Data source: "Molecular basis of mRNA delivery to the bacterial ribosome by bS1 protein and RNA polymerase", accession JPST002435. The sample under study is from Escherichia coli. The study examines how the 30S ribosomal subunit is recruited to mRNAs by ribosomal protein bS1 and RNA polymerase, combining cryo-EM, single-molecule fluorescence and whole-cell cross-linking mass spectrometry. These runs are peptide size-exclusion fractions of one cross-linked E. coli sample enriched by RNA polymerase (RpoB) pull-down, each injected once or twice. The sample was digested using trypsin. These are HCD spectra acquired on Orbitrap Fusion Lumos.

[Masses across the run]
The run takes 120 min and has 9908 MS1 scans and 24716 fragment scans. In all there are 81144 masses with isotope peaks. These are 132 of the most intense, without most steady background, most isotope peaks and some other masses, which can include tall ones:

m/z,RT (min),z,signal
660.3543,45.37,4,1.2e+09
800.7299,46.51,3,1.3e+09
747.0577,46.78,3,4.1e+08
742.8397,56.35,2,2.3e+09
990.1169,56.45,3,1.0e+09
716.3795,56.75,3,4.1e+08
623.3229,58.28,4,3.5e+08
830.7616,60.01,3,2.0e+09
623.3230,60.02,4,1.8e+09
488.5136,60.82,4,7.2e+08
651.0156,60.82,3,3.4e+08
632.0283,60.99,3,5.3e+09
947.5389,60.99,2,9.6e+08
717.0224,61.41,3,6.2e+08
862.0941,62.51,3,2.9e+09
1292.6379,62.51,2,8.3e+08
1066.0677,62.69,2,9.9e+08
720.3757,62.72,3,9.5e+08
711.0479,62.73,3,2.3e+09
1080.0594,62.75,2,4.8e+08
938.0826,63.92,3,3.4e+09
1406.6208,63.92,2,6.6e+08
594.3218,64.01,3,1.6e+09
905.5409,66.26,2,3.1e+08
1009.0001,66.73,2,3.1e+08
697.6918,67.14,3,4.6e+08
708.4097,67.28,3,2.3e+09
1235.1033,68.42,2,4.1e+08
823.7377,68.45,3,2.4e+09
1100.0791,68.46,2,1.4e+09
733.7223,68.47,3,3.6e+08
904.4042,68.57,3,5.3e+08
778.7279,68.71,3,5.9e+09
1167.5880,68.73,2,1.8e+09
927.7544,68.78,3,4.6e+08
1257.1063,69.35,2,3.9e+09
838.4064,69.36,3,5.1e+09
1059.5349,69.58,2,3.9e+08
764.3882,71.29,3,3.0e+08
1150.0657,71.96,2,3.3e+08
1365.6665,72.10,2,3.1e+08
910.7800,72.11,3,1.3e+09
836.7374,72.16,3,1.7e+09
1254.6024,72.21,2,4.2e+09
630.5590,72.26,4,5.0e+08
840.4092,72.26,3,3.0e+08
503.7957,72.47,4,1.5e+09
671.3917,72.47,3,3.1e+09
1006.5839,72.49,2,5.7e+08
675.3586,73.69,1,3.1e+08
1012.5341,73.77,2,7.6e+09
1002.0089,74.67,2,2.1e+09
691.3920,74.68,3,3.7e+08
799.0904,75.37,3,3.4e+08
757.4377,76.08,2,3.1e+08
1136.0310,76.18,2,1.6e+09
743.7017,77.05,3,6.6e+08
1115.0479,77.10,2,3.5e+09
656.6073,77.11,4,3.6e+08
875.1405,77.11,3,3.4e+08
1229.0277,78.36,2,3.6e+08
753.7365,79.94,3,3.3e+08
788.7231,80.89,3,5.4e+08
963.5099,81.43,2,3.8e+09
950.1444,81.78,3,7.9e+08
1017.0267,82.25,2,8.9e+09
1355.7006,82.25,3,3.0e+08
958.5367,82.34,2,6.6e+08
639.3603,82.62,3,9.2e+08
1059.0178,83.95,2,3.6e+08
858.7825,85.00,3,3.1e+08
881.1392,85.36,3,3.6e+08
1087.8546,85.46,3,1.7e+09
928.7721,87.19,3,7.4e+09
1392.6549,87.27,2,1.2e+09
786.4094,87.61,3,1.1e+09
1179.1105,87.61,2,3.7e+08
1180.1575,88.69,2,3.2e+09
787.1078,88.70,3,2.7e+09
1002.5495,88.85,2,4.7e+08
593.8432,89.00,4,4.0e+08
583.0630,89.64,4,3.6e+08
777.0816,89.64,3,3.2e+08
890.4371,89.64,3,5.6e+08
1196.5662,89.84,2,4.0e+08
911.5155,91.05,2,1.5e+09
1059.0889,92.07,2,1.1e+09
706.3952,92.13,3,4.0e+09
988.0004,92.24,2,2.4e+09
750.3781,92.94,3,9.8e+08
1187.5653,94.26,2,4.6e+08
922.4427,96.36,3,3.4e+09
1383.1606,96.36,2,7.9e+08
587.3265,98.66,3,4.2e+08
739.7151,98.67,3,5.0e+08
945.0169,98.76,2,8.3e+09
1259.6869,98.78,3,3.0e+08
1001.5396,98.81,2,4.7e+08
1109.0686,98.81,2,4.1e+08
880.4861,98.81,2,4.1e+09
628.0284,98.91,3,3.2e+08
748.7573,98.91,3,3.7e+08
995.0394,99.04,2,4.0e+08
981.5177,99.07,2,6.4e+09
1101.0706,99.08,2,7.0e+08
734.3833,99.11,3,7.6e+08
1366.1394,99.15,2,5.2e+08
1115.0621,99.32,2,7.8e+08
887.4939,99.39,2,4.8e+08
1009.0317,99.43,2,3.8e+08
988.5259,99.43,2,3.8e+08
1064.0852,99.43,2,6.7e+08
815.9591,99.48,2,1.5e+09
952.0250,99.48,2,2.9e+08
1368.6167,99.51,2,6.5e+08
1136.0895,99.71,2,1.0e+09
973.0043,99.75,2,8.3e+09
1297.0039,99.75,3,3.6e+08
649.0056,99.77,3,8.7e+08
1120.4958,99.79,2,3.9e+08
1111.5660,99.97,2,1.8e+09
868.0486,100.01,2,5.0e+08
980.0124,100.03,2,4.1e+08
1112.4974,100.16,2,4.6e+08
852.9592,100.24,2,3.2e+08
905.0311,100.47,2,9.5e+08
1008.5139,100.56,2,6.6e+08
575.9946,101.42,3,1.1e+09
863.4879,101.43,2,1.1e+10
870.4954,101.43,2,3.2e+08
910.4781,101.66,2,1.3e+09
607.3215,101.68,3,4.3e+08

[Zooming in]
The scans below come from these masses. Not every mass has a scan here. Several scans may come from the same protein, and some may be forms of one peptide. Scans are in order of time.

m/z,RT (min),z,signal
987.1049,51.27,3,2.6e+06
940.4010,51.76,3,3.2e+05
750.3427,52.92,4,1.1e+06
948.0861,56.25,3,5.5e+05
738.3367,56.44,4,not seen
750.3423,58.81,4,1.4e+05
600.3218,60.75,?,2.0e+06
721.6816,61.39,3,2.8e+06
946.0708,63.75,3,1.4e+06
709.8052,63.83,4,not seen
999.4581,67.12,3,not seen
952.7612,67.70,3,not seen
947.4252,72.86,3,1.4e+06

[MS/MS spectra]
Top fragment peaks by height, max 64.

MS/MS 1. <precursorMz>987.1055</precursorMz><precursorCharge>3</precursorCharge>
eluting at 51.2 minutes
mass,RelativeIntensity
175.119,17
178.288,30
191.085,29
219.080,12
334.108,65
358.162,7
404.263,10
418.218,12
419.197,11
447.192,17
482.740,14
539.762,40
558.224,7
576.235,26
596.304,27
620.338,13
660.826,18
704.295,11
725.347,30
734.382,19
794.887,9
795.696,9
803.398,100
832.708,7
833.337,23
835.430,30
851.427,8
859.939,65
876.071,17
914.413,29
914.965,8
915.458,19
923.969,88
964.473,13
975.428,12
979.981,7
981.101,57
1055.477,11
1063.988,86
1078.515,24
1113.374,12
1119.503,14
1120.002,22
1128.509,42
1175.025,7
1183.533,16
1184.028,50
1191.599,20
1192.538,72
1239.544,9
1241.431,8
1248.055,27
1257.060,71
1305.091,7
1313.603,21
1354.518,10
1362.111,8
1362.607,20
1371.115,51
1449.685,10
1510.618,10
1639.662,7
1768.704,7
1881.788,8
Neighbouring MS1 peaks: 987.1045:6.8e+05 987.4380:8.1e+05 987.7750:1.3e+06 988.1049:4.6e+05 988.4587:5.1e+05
Putative IDs:
- SMDLEQEC[Trioxidation]EQLREELNETNSETKR, very likely
Labelled peaks: y1 = 175.119, a2 = 191.085, b2 = 219.080, b3 = 334.108, internal DLE = 358.162, y3 = 404.263, y7^2+ = 418.218, a4 = 419.197, b4 = 447.192, y8^2+ = 482.740, y9^2+ = 539.762, b5-H2O = 558.224, b5 = 576.235, y10^2+ = 596.304, y5 = 620.338, y11^2+ = 660.826, b6 = 704.295, y12^2+ = 725.347, y6 = 734.382, y13-NH3^2+ = 794.887, y13^2+ = 803.398, b7 = 833.337, y7 = 835.430, y14-NH3^2+ = 851.427, y14^2+ = 859.939, y21^3+ = 876.071, y22^3+ = 914.413, y15-H2O^2+ = 914.965, y15-NH3^2+ = 915.458, y15^2+ = 923.969, y8 = 964.473, y16-NH3^2+ = 979.981, parent-H2O^3+ = 981.101, y17-NH3^2+ = 1055.477, y17^2+ = 1063.988, y9 = 1078.515, b9 = 1113.374, y18-H2O^2+ = 1119.503, y18-NH3^2+ = 1120.002, y18^2+ = 1128.509, y19-H2O^2+ = 1183.533, y19-NH3^2+ = 1184.028, y10 = 1191.599, y19^2+ = 1192.538, b10 = 1241.431, y20-H2O^2+ = 1248.055, y20^2+ = 1257.060, y21-NH3^2+ = 1305.091, y21^2+ = 1313.603, b11 = 1354.518, y22-H2O^2+ = 1362.111, y22-NH3^2+ = 1362.607, y22^2+ = 1371.115, y12 = 1449.685, b12 = 1510.618, b13 = 1639.662, b14 = 1768.704, b15 = 1881.788

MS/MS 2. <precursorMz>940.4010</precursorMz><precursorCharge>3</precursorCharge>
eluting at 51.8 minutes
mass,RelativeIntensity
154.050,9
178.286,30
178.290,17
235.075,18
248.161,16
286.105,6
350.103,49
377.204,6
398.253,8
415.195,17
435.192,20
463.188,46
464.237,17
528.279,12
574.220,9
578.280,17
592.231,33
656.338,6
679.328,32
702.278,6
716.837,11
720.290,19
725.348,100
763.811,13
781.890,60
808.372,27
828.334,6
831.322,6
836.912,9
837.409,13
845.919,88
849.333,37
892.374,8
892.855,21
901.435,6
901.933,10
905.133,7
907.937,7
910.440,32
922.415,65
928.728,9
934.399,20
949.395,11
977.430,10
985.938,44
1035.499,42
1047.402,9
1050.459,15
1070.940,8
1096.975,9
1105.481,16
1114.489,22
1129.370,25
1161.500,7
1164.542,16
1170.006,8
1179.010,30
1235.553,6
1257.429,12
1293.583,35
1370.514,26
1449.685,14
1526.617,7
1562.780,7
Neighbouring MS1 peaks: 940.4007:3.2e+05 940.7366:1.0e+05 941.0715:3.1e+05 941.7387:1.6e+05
Putative IDs:
- SM[Oxidation]DLEQEC[Trioxidation]EQLREELNETNSETK, very likely
Labelled peaks: b2 = 235.075, y2 = 248.161, b3-CH4SO = 286.105, b3 = 350.103, y3 = 377.204, internal QLR = 398.253, internal REE = 415.195, a4 = 435.192, b4 = 463.188, y4 = 464.237, internal LREE = 528.279, b5-H2O = 574.220, y5 = 578.280, b5 = 592.231, y6 = 679.328, b6-H2O = 702.278, y12-NH3^2+ = 716.837, b6 = 720.290, y12^2+ = 725.348, b12^2+ = 763.811, y13^2+ = 781.890, y7 = 808.372, b13^2+ = 828.334, b7-H2O = 831.322, y14-H2O^2+ = 836.912, y14-NH3^2+ = 837.409, y14^2+ = 845.919, b7 = 849.333, b14^2+ = 892.855, y15-H2O^2+ = 901.435, y15-NH3^2+ = 901.933, y15^2+ = 910.440, y8 = 922.415, parent-H2O^3+ = 934.399, b15^2+ = 949.395, y16-NH3^2+ = 977.430, y16^2+ = 985.938, y9 = 1035.499, y17^2+ = 1050.459, b17^2+ = 1070.940, y18-H2O^2+ = 1105.481, y18^2+ = 1114.489, b9 = 1129.370, y10 = 1164.542, y19-H2O^2+ = 1170.006, y19^2+ = 1179.010, y20^2+ = 1235.553, b10 = 1257.429, y11 = 1293.583, b11 = 1370.514, y12 = 1449.685, b12 = 1526.617, y13 = 1562.780

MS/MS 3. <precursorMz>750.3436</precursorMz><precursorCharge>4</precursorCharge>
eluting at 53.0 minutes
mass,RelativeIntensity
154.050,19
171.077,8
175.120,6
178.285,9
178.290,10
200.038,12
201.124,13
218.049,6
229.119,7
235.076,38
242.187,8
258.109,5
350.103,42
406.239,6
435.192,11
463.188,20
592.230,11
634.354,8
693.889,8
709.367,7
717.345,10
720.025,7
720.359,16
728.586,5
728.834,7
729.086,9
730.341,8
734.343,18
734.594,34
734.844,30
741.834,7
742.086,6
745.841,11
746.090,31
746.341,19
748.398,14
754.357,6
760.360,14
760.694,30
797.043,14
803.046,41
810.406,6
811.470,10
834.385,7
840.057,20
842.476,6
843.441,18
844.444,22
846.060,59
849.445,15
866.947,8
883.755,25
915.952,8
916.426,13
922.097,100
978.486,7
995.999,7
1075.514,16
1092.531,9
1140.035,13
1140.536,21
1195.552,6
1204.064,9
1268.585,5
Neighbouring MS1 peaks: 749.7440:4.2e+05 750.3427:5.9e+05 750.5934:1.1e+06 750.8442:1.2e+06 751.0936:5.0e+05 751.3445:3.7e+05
Compared with scan 2, this peptide measures about 179.16 Da heavier. Recurring here: scan 2's b2, b3, b4 and b5. Moved by the same mass, divided by the ion's charge: scan 2's y16^2+ to 1075.514 (y17^2+ here), y17^2+ to 1140.035 (y18^2+ here), y18^2+ to 1204.064 (y19^2+ here), y19^2+ to 1268.585 (y20^2+ here).
Putative IDs:
- SM[Oxidation]DLEQEC[Carbamidomethyl]EQLREELNETNSE[Methyl]TKR, likely
- SM[Oxidation]DLEQEC[Carbamidomethyl]EQLREELNETNSETK[Methyl]R, long shot
The site of the modification is ambiguous.
Labelled peaks for the first candidate: b2-CH4SO = 171.077, y1 = 175.120, internal DL-CO = 201.124, internal DL = 229.119, b2 = 235.076, internal EQ = 258.109, b3 = 350.103, a4 = 435.192, b4 = 463.188, b5 = 592.230, y5 = 634.354, y17^3+ = 717.345, y23^4+ = 728.586, y23^4+ M+1 = 728.834, y23^4+ M+2 = 729.086, parent-CH4SO^4+ = 734.343, parent-CH4SO^4+ M+1 = 734.594, parent-CH4SO^4+ M+2 = 734.844, parent-H2O^4+ = 745.841, parent-NH3^4+ = 746.090, parent-NH3^4+ M+1 = 746.341, y6 = 748.398, y18^3+ = 760.360, y18^3+ M+1 = 760.694, y19^3+ = 803.046, y13^2+ = 810.406, y20^3+ = 846.060, y7 = 849.445, y14^2+ = 866.947, y21^3+ = 883.755, y22^3+ = 922.097, y8 = 978.486, y17^2+ = 1075.514, y9 = 1092.531, y18^2+ = 1140.035, y18^2+ M+1 = 1140.536, y19-NH3^2+ = 1195.552, y19^2+ = 1204.064, y20^2+ = 1268.585

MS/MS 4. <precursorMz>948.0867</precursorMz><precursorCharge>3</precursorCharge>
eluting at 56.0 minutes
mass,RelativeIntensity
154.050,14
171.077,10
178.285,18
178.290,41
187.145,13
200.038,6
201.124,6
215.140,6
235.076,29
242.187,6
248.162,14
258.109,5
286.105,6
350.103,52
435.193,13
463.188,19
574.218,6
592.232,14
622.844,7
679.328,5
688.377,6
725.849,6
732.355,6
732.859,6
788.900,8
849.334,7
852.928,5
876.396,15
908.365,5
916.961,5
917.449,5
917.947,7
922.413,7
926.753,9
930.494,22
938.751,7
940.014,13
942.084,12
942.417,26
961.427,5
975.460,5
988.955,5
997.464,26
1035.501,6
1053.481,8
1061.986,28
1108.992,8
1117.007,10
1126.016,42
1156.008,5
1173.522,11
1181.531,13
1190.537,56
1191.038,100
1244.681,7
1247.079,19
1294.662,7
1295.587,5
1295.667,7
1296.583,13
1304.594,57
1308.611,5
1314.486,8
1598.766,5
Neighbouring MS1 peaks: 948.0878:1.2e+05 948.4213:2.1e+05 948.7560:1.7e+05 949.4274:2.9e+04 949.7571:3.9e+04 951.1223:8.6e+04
Putative IDs:
- SM[Oxidation]DLEQEC[Carbamidomethyl]EQLRE[Methyl]ELNETNSETK, long shot
- SM[Oxidation]DLEQEC[Carbamidomethyl]EQLREE[Methyl]LNETNSETK, long shot
- SM[Oxidation]DLEQEC[Carbamidomethyl]EQLR[Methyl]EELNETNSETK, long shot
The site of the modification is ambiguous.
Labelled peaks for the first candidate: b2-CH4SO = 171.077, b2 = 235.076, y2 = 248.162, internal EQ = 258.109, b3-CH4SO = 286.105, b3 = 350.103, a4 = 435.193, b4 = 463.188, b5-H2O = 574.218, b5 = 592.232, y6 = 679.328, y12^2+ = 732.355, y12^2+ M+1 = 732.859, y13^2+ = 788.900, b7 = 849.334, y14^2+ = 852.928, y15^2+ = 917.449, y15^2+ M+1 = 917.947, y8 = 922.413, parent-CH4SO^3+ = 926.753, parent-H2O^3+ = 942.084, parent-NH3^3+ = 942.417, y16-NH3^2+ = 988.955, y16^2+ = 997.464, y9 = 1035.501, y17-NH3^2+ = 1053.481, y17^2+ = 1061.986, y18-H2O^2+ = 1117.007, y18^2+ = 1126.016, y19-H2O^2+ = 1181.531, y19^2+ = 1190.537, y19^2+ M+1 = 1191.038, y20^2+ = 1247.079, y21-H2O^2+ = 1295.587, y21^2+ = 1304.594

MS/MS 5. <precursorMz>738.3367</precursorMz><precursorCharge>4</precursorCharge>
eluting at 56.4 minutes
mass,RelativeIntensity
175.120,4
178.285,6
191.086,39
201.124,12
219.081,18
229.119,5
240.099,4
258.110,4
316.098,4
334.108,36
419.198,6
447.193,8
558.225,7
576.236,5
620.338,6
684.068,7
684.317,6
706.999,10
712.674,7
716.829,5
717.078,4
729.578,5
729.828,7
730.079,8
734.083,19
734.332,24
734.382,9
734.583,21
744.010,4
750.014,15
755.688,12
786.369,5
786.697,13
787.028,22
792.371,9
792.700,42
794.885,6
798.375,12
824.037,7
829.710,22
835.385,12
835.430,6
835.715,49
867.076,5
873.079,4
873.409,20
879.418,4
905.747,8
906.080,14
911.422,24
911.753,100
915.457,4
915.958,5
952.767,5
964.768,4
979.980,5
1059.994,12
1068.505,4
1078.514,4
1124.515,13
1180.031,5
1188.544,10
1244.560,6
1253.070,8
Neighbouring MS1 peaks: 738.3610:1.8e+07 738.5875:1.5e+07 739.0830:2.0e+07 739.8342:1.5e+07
Putative IDs:
- SMDLEQE[Dehydrated]C[Carbamidomethyl]EQLREELNETNSETKR, long shot
Labelled peaks: y1 = 175.120, a2 = 191.086, b2 = 219.081, b3-H2O = 316.098, b3 = 334.108, a4 = 419.198, b4 = 447.193, b5-H2O = 558.225, b5 = 576.236, y5 = 620.338, y17^3+ = 712.674, y12-NH3^2+ = 716.829, parent-NH3^4+ = 734.083, parent-NH3^4+ M+1 = 734.332, y6 = 734.382, parent-NH3^4+ M+2 = 734.583, y19^3+ = 792.371, y13-NH3^2+ = 794.885, y20^3+ = 835.385, y7 = 835.430, y21^3+ = 873.079, y22^3+ = 911.422, y15-NH3^2+ = 915.457, y15-NH3^2+ M+1 = 915.958, y16-NH3^2+ = 979.980, y17-NH3^2+ = 1059.994, y17^2+ = 1068.505, y9 = 1078.514

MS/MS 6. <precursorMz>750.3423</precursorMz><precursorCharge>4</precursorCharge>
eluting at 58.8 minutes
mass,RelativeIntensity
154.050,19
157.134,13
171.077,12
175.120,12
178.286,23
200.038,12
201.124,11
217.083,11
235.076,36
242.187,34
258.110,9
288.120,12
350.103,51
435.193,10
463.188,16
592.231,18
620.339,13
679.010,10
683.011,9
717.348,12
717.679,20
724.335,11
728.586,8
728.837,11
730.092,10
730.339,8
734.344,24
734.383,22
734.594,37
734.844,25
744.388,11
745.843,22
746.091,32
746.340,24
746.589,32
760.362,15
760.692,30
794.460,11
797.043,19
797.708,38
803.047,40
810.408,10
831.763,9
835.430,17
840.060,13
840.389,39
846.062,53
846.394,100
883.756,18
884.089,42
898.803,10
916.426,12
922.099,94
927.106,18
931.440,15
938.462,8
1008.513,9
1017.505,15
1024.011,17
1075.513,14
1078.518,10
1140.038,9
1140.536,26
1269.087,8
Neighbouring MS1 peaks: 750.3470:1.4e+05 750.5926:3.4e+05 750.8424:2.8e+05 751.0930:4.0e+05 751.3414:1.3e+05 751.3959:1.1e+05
Putative IDs:
- SM[Oxidation]DLEQEC[Carbamidomethyl]EQLRE[Methyl]ELNETNSETKR, long shot
- SM[Oxidation]DLEQEC[Carbamidomethyl]EQLREE[Methyl]LNETNSETKR, long shot
- SM[Oxidation]DLEQEC[Carbamidomethyl]EQLR[Methyl]EELNETNSETKR, long shot
The site of the modification is ambiguous.
Labelled peaks for the first candidate: b2-CH4SO = 171.077, y1 = 175.120, b2 = 235.076, b3 = 350.103, a4 = 435.193, b4 = 463.188, b5 = 592.231, y5 = 620.339, y17^3+ = 717.348, y17^3+ M+1 = 717.679, y23^4+ = 728.586, y23^4+ M+1 = 728.837, parent-CH4SO^4+ = 734.344, y6 = 734.383, parent-CH4SO^4+ M+1 = 734.594, parent-CH4SO^4+ M+2 = 734.844, parent-H2O^4+ = 745.843, parent-NH3^4+ = 746.091, parent-NH3^4+ M+1 = 746.340, parent-NH3^4+ M+2 = 746.589, y18^3+ = 760.362, y18^3+ M+1 = 760.692, y19^3+ = 803.047, y13^2+ = 810.408, y7 = 835.430, y20^3+ = 846.062, y20^3+ M+1 = 846.394, y21^3+ = 883.756, y21^3+ M+1 = 884.089, y22^3+ = 922.099, y17^2+ = 1075.513, y9 = 1078.518, y18^2+ = 1140.038

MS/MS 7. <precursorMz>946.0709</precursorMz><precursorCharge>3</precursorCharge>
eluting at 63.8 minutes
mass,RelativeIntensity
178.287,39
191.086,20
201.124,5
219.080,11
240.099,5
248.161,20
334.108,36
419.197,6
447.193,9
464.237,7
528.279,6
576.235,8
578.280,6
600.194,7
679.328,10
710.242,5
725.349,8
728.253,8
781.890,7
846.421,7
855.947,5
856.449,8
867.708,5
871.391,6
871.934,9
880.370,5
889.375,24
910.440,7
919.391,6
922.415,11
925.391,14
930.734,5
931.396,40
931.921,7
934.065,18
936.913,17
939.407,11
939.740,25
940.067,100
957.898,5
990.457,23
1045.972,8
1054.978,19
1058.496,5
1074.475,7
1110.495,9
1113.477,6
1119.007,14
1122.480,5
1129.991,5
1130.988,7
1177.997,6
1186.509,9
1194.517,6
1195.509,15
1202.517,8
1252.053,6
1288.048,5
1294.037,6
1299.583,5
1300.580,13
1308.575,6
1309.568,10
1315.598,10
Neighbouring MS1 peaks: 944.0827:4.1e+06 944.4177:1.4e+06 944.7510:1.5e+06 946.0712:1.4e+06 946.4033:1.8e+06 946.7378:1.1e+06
Relative to scan 2, this peptide measures about 17.01 Da heavier. Shared peaks include scan 2's y2, y4, y5, y6, y8, y12^2+, y13^2+ and y15^2+. Shifted by that mass, divided by the ion's charge: that scan's b15^2+ to 957.898.
Putative IDs:
- SMDLEQEC[Carbamidomethyl]EQLREELNETNSETK with an aluminium ion in place of three protons (+23.958 Da); the site is not settled, very likely
Labelled peaks: a2 = 191.086, b2 = 219.080, y2 = 248.161, b3 = 334.108, a4 = 419.197, b4 = 447.193, y4 = 464.237, internal LREE = 528.279, y5 = 578.280, b5 = 600.194, y6 = 679.328, b6-H2O = 710.242, y12^2+ = 725.349, b6 = 728.253, y13^2+ = 781.890, y15^2+ = 910.440, y8 = 922.415, parent-H2O^3+ = 940.067, b15^2+ = 957.898, y16^2+ = 990.457, y17-H2O^2+ = 1045.972, y17^2+ = 1054.978, y18-NH3^2+ = 1110.495, y18^2+ = 1119.007, y19-H2O^2+ = 1186.509, y19^2+ = 1195.509, y20^2+ = 1252.053, y21^2+ = 1309.568

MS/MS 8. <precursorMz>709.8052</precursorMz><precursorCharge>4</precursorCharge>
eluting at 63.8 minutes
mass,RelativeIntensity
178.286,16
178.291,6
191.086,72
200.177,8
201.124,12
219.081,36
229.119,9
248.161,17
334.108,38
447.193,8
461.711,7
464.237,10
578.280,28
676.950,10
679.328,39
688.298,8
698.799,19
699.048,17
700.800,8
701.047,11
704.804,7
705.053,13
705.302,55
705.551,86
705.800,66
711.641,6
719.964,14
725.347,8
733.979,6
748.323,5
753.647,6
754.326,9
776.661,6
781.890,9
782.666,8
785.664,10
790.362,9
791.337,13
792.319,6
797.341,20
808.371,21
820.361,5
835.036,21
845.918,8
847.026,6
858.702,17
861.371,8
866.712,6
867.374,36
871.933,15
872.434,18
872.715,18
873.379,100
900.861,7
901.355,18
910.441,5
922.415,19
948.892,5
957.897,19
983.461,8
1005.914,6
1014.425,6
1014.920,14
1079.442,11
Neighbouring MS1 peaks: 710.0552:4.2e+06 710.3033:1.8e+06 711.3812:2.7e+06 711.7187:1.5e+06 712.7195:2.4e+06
Same neutral mass as scan 7, in a different charge state and at about the same time. A modification may sit on another residue here, which would move the fragments between the two sites. Recurring here: scan 7's b15^2+, y2, y4, y5, y6, y8, y12^2+ and y13^2+.
Putative IDs:
- SMDLEQEC[Carbamidomethyl]EQLREELNETNSETK and an aluminium ion in place of three protons (+23.958 Da), position not fixed by the fragments, very likely
Labelled peaks: a2 = 191.086, internal DL-CO = 201.124, b2 = 219.081, internal DL = 229.119, y2 = 248.161, b3 = 334.108, b4 = 447.193, y8^2+ = 461.711, y4 = 464.237, y5 = 578.280, y6 = 679.328, parent-H2O^4+ = 705.302, parent-NH3^4+ = 705.551, parent-NH3^4+ M+1 = 705.800, y17^3+ = 711.641, y12^2+ = 725.347, y18^3+ = 754.326, y13^2+ = 781.890, y7-H2O = 790.362, y7-NH3 = 791.337, y19^3+ = 797.341, y7 = 808.371, y20^3+ = 835.036, y14^2+ = 845.918, y21^3+ = 873.379, b14^2+ = 901.355, y8 = 922.415, b15-H2O^2+ = 948.892, b15^2+ = 957.897, b16-H2O^2+ = 1005.914, b16^2+ = 1014.920, b17^2+ = 1079.442

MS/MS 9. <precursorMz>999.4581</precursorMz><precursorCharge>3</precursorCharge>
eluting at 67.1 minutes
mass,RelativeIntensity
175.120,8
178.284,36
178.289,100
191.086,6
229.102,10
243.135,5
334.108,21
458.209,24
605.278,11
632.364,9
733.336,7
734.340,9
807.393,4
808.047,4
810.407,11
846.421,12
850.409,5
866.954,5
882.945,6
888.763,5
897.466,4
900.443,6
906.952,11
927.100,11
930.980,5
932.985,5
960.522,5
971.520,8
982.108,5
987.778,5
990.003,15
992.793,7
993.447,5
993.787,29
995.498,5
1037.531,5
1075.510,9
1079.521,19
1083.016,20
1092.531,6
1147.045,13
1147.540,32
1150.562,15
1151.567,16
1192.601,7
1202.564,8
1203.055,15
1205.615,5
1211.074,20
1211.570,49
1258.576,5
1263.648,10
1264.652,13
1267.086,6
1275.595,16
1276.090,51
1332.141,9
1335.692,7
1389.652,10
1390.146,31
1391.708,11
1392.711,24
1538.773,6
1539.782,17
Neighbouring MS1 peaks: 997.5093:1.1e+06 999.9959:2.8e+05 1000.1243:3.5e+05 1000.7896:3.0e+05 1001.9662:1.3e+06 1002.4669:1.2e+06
Putative IDs:
- SMDLEQE[Methyl]C[Carbamidomethyl]EQLREELNE[Methyl]TNSETKR, toss-up
- SMDLEQE[Methyl]C[Carbamidomethyl]EQLREELNETNSE[Methyl]TKR, toss-up
- SMDLEQE[Methyl]C[Carbamidomethyl]EQLREELNETNSETK[Methyl]R, long shot
The site of the modification is ambiguous.
Labelled peaks for the first candidate: y1 = 175.120, a2 = 191.086, b3 = 334.108, y13^2+ = 810.407, y14^2+ = 866.954, y15^2+ = 930.980, parent-NH3^3+ = 993.787, y16^2+ = 995.498, y17^2+ = 1075.510, y9 = 1092.531, y18^2+ = 1147.045, y18^2+ M+1 = 1147.540, y19-NH3^2+ = 1202.564, y19-NH3^2+ M+1 = 1203.055, y10 = 1205.615, y19^2+ = 1211.074, y19^2+ M+1 = 1211.570, y20-NH3^2+ = 1267.086, y20^2+ = 1275.595, y21^2+ = 1332.141, y22^2+ = 1389.652, y22^2+ M+1 = 1390.146

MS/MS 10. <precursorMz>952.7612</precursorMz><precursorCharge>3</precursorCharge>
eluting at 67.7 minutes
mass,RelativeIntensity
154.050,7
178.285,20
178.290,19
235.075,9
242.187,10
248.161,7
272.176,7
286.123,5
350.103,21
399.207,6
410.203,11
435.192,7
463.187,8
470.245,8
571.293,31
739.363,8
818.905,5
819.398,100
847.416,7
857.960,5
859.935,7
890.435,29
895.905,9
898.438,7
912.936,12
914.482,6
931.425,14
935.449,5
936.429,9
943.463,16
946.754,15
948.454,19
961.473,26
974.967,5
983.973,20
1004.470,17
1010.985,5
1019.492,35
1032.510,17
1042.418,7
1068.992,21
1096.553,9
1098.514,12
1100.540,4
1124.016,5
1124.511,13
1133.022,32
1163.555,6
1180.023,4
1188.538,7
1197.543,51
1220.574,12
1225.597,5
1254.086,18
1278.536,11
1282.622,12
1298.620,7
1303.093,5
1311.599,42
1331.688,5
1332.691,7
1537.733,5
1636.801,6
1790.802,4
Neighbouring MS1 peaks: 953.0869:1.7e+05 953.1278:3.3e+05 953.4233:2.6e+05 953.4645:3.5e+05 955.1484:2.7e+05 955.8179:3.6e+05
Putative IDs:
- SM[Oxidation]DLEQEC[Carbamidomethyl]EQLRE[Methyl]ELNE[Methyl]TNSETK, long shot
- SM[Oxidation]DLEQEC[Carbamidomethyl]EQLREE[Methyl]LNE[Methyl]TNSETK, long shot
- SM[Oxidation]DLEQEC[Carbamidomethyl]EQLRE[Methyl]ELNETNSE[Methyl]TK, long shot
- SM[Oxidation]DLEQEC[Carbamidomethyl]EQLREE[Methyl]LNETNSE[Methyl]TK, long shot
The site of the modification is ambiguous.
Labelled peaks for the first candidate: b2 = 235.075, y2 = 248.161, b3 = 350.103, a4 = 435.192, b4 = 463.187, y12^2+ = 739.363, y14^2+ = 859.935, parent-CH4SO^3+ = 931.425, y8 = 936.429, parent-H2O^3+ = 946.754, y16^2+ = 1004.470, y17^2+ = 1068.992, y18-H2O^2+ = 1124.016, y18-NH3^2+ = 1124.511, y18^2+ = 1133.022, y19-H2O^2+ = 1188.538, y19^2+ = 1197.543, y20^2+ = 1254.086, y21-NH3^2+ = 1303.093, y21^2+ = 1311.599

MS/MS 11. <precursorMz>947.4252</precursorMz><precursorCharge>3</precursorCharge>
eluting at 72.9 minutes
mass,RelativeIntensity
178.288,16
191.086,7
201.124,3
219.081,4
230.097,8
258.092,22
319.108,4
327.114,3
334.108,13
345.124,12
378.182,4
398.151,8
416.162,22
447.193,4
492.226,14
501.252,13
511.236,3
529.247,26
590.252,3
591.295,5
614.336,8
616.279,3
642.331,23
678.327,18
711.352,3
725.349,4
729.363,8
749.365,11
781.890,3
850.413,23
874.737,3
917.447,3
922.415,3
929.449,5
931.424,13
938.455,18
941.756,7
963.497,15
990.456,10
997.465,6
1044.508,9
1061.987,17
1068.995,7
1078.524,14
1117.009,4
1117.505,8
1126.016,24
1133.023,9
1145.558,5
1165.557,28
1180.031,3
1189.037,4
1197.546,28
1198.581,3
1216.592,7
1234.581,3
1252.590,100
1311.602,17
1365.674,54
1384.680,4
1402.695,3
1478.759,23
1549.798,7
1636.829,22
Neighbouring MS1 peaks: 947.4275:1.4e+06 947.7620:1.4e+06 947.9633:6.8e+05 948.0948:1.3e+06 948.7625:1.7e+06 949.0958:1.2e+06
Putative IDs:
- SMDLE[Methyl]QEC[Carbamidomethyl]E[Methyl]QLREELNETNSETK, long shot
Labelled peaks: a2 = 191.086, b2 = 219.081, b3 = 334.108, b4 = 447.193, b5 = 590.252, y12^2+ = 725.349, y13^2+ = 781.890, y21^3+ = 874.737, y15^2+ = 917.447, y8 = 922.415, parent-NH3^3+ = 941.756, y16^2+ = 997.465, y17^2+ = 1061.987, y18-H2O^2+ = 1117.009, y18-NH3^2+ = 1117.505, y18^2+ = 1126.016, y19^2+ = 1197.546, y21^2+ = 1311.602

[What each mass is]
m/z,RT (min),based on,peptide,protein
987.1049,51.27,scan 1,SMDLEQEC[Trioxidation]EQLREELNETNSETKR,rpoC
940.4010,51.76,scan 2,SM[Oxidation]DLEQEC[Trioxidation]EQLREELNETNSETK,rpoC
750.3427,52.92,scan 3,SM[Oxidation]DLEQEC[Carbamidomethyl]EQLREELNETNSE[Methyl]TKR (site uncertain),rpoC
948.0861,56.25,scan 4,SM[Oxidation]DLEQEC[Carbamidomethyl]EQLRE[Methyl]ELNETNSETK (site uncertain),rpoC
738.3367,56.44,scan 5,SMDLEQE[Dehydrated]C[Carbamidomethyl]EQLREELNETNSETKR (only a guess),"rpoC, if the peptide is right"
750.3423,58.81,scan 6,SM[Oxidation]DLEQEC[Carbamidomethyl]EQLRE[Methyl]ELNETNSETKR (site uncertain),rpoC
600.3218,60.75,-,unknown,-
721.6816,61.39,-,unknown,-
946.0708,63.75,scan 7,"SMDLEQEC[Carbamidomethyl]EQLREELNETNSETK and an aluminium ion in place of three protons (+23.958 Da), position not fixed by the fragments",rpoC
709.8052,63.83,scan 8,"SMDLEQEC[Carbamidomethyl]EQLREELNETNSETK plus an aluminium ion in place of three protons (+23.958 Da), site not determined",rpoC
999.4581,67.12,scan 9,SMDLEQE[Methyl]C[Carbamidomethyl]EQLREELNE[Methyl]TNSETKR (only a guess),"rpoC, if the peptide is right"
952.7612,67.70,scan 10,SM[Oxidation]DLEQEC[Carbamidomethyl]EQLRE[Methyl]ELNE[Methyl]TNSETK (only a guess),"rpoC, if the peptide is right"
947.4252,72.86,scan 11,SMDLE[Methyl]QEC[Carbamidomethyl]E[Methyl]QLREELNETNSETK (only a guess),"rpoC, if the peptide is right"

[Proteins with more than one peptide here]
- Scans 1, 2, 3, 4, 6, 7 and 8: 2 peptides of DNA-directed RNA polymerase subunit beta' (rpoC, P0A8T8). These scans cover residues 191-214 of its 1407 residues. Scans 5, 9, 10 and 11 may belong here too.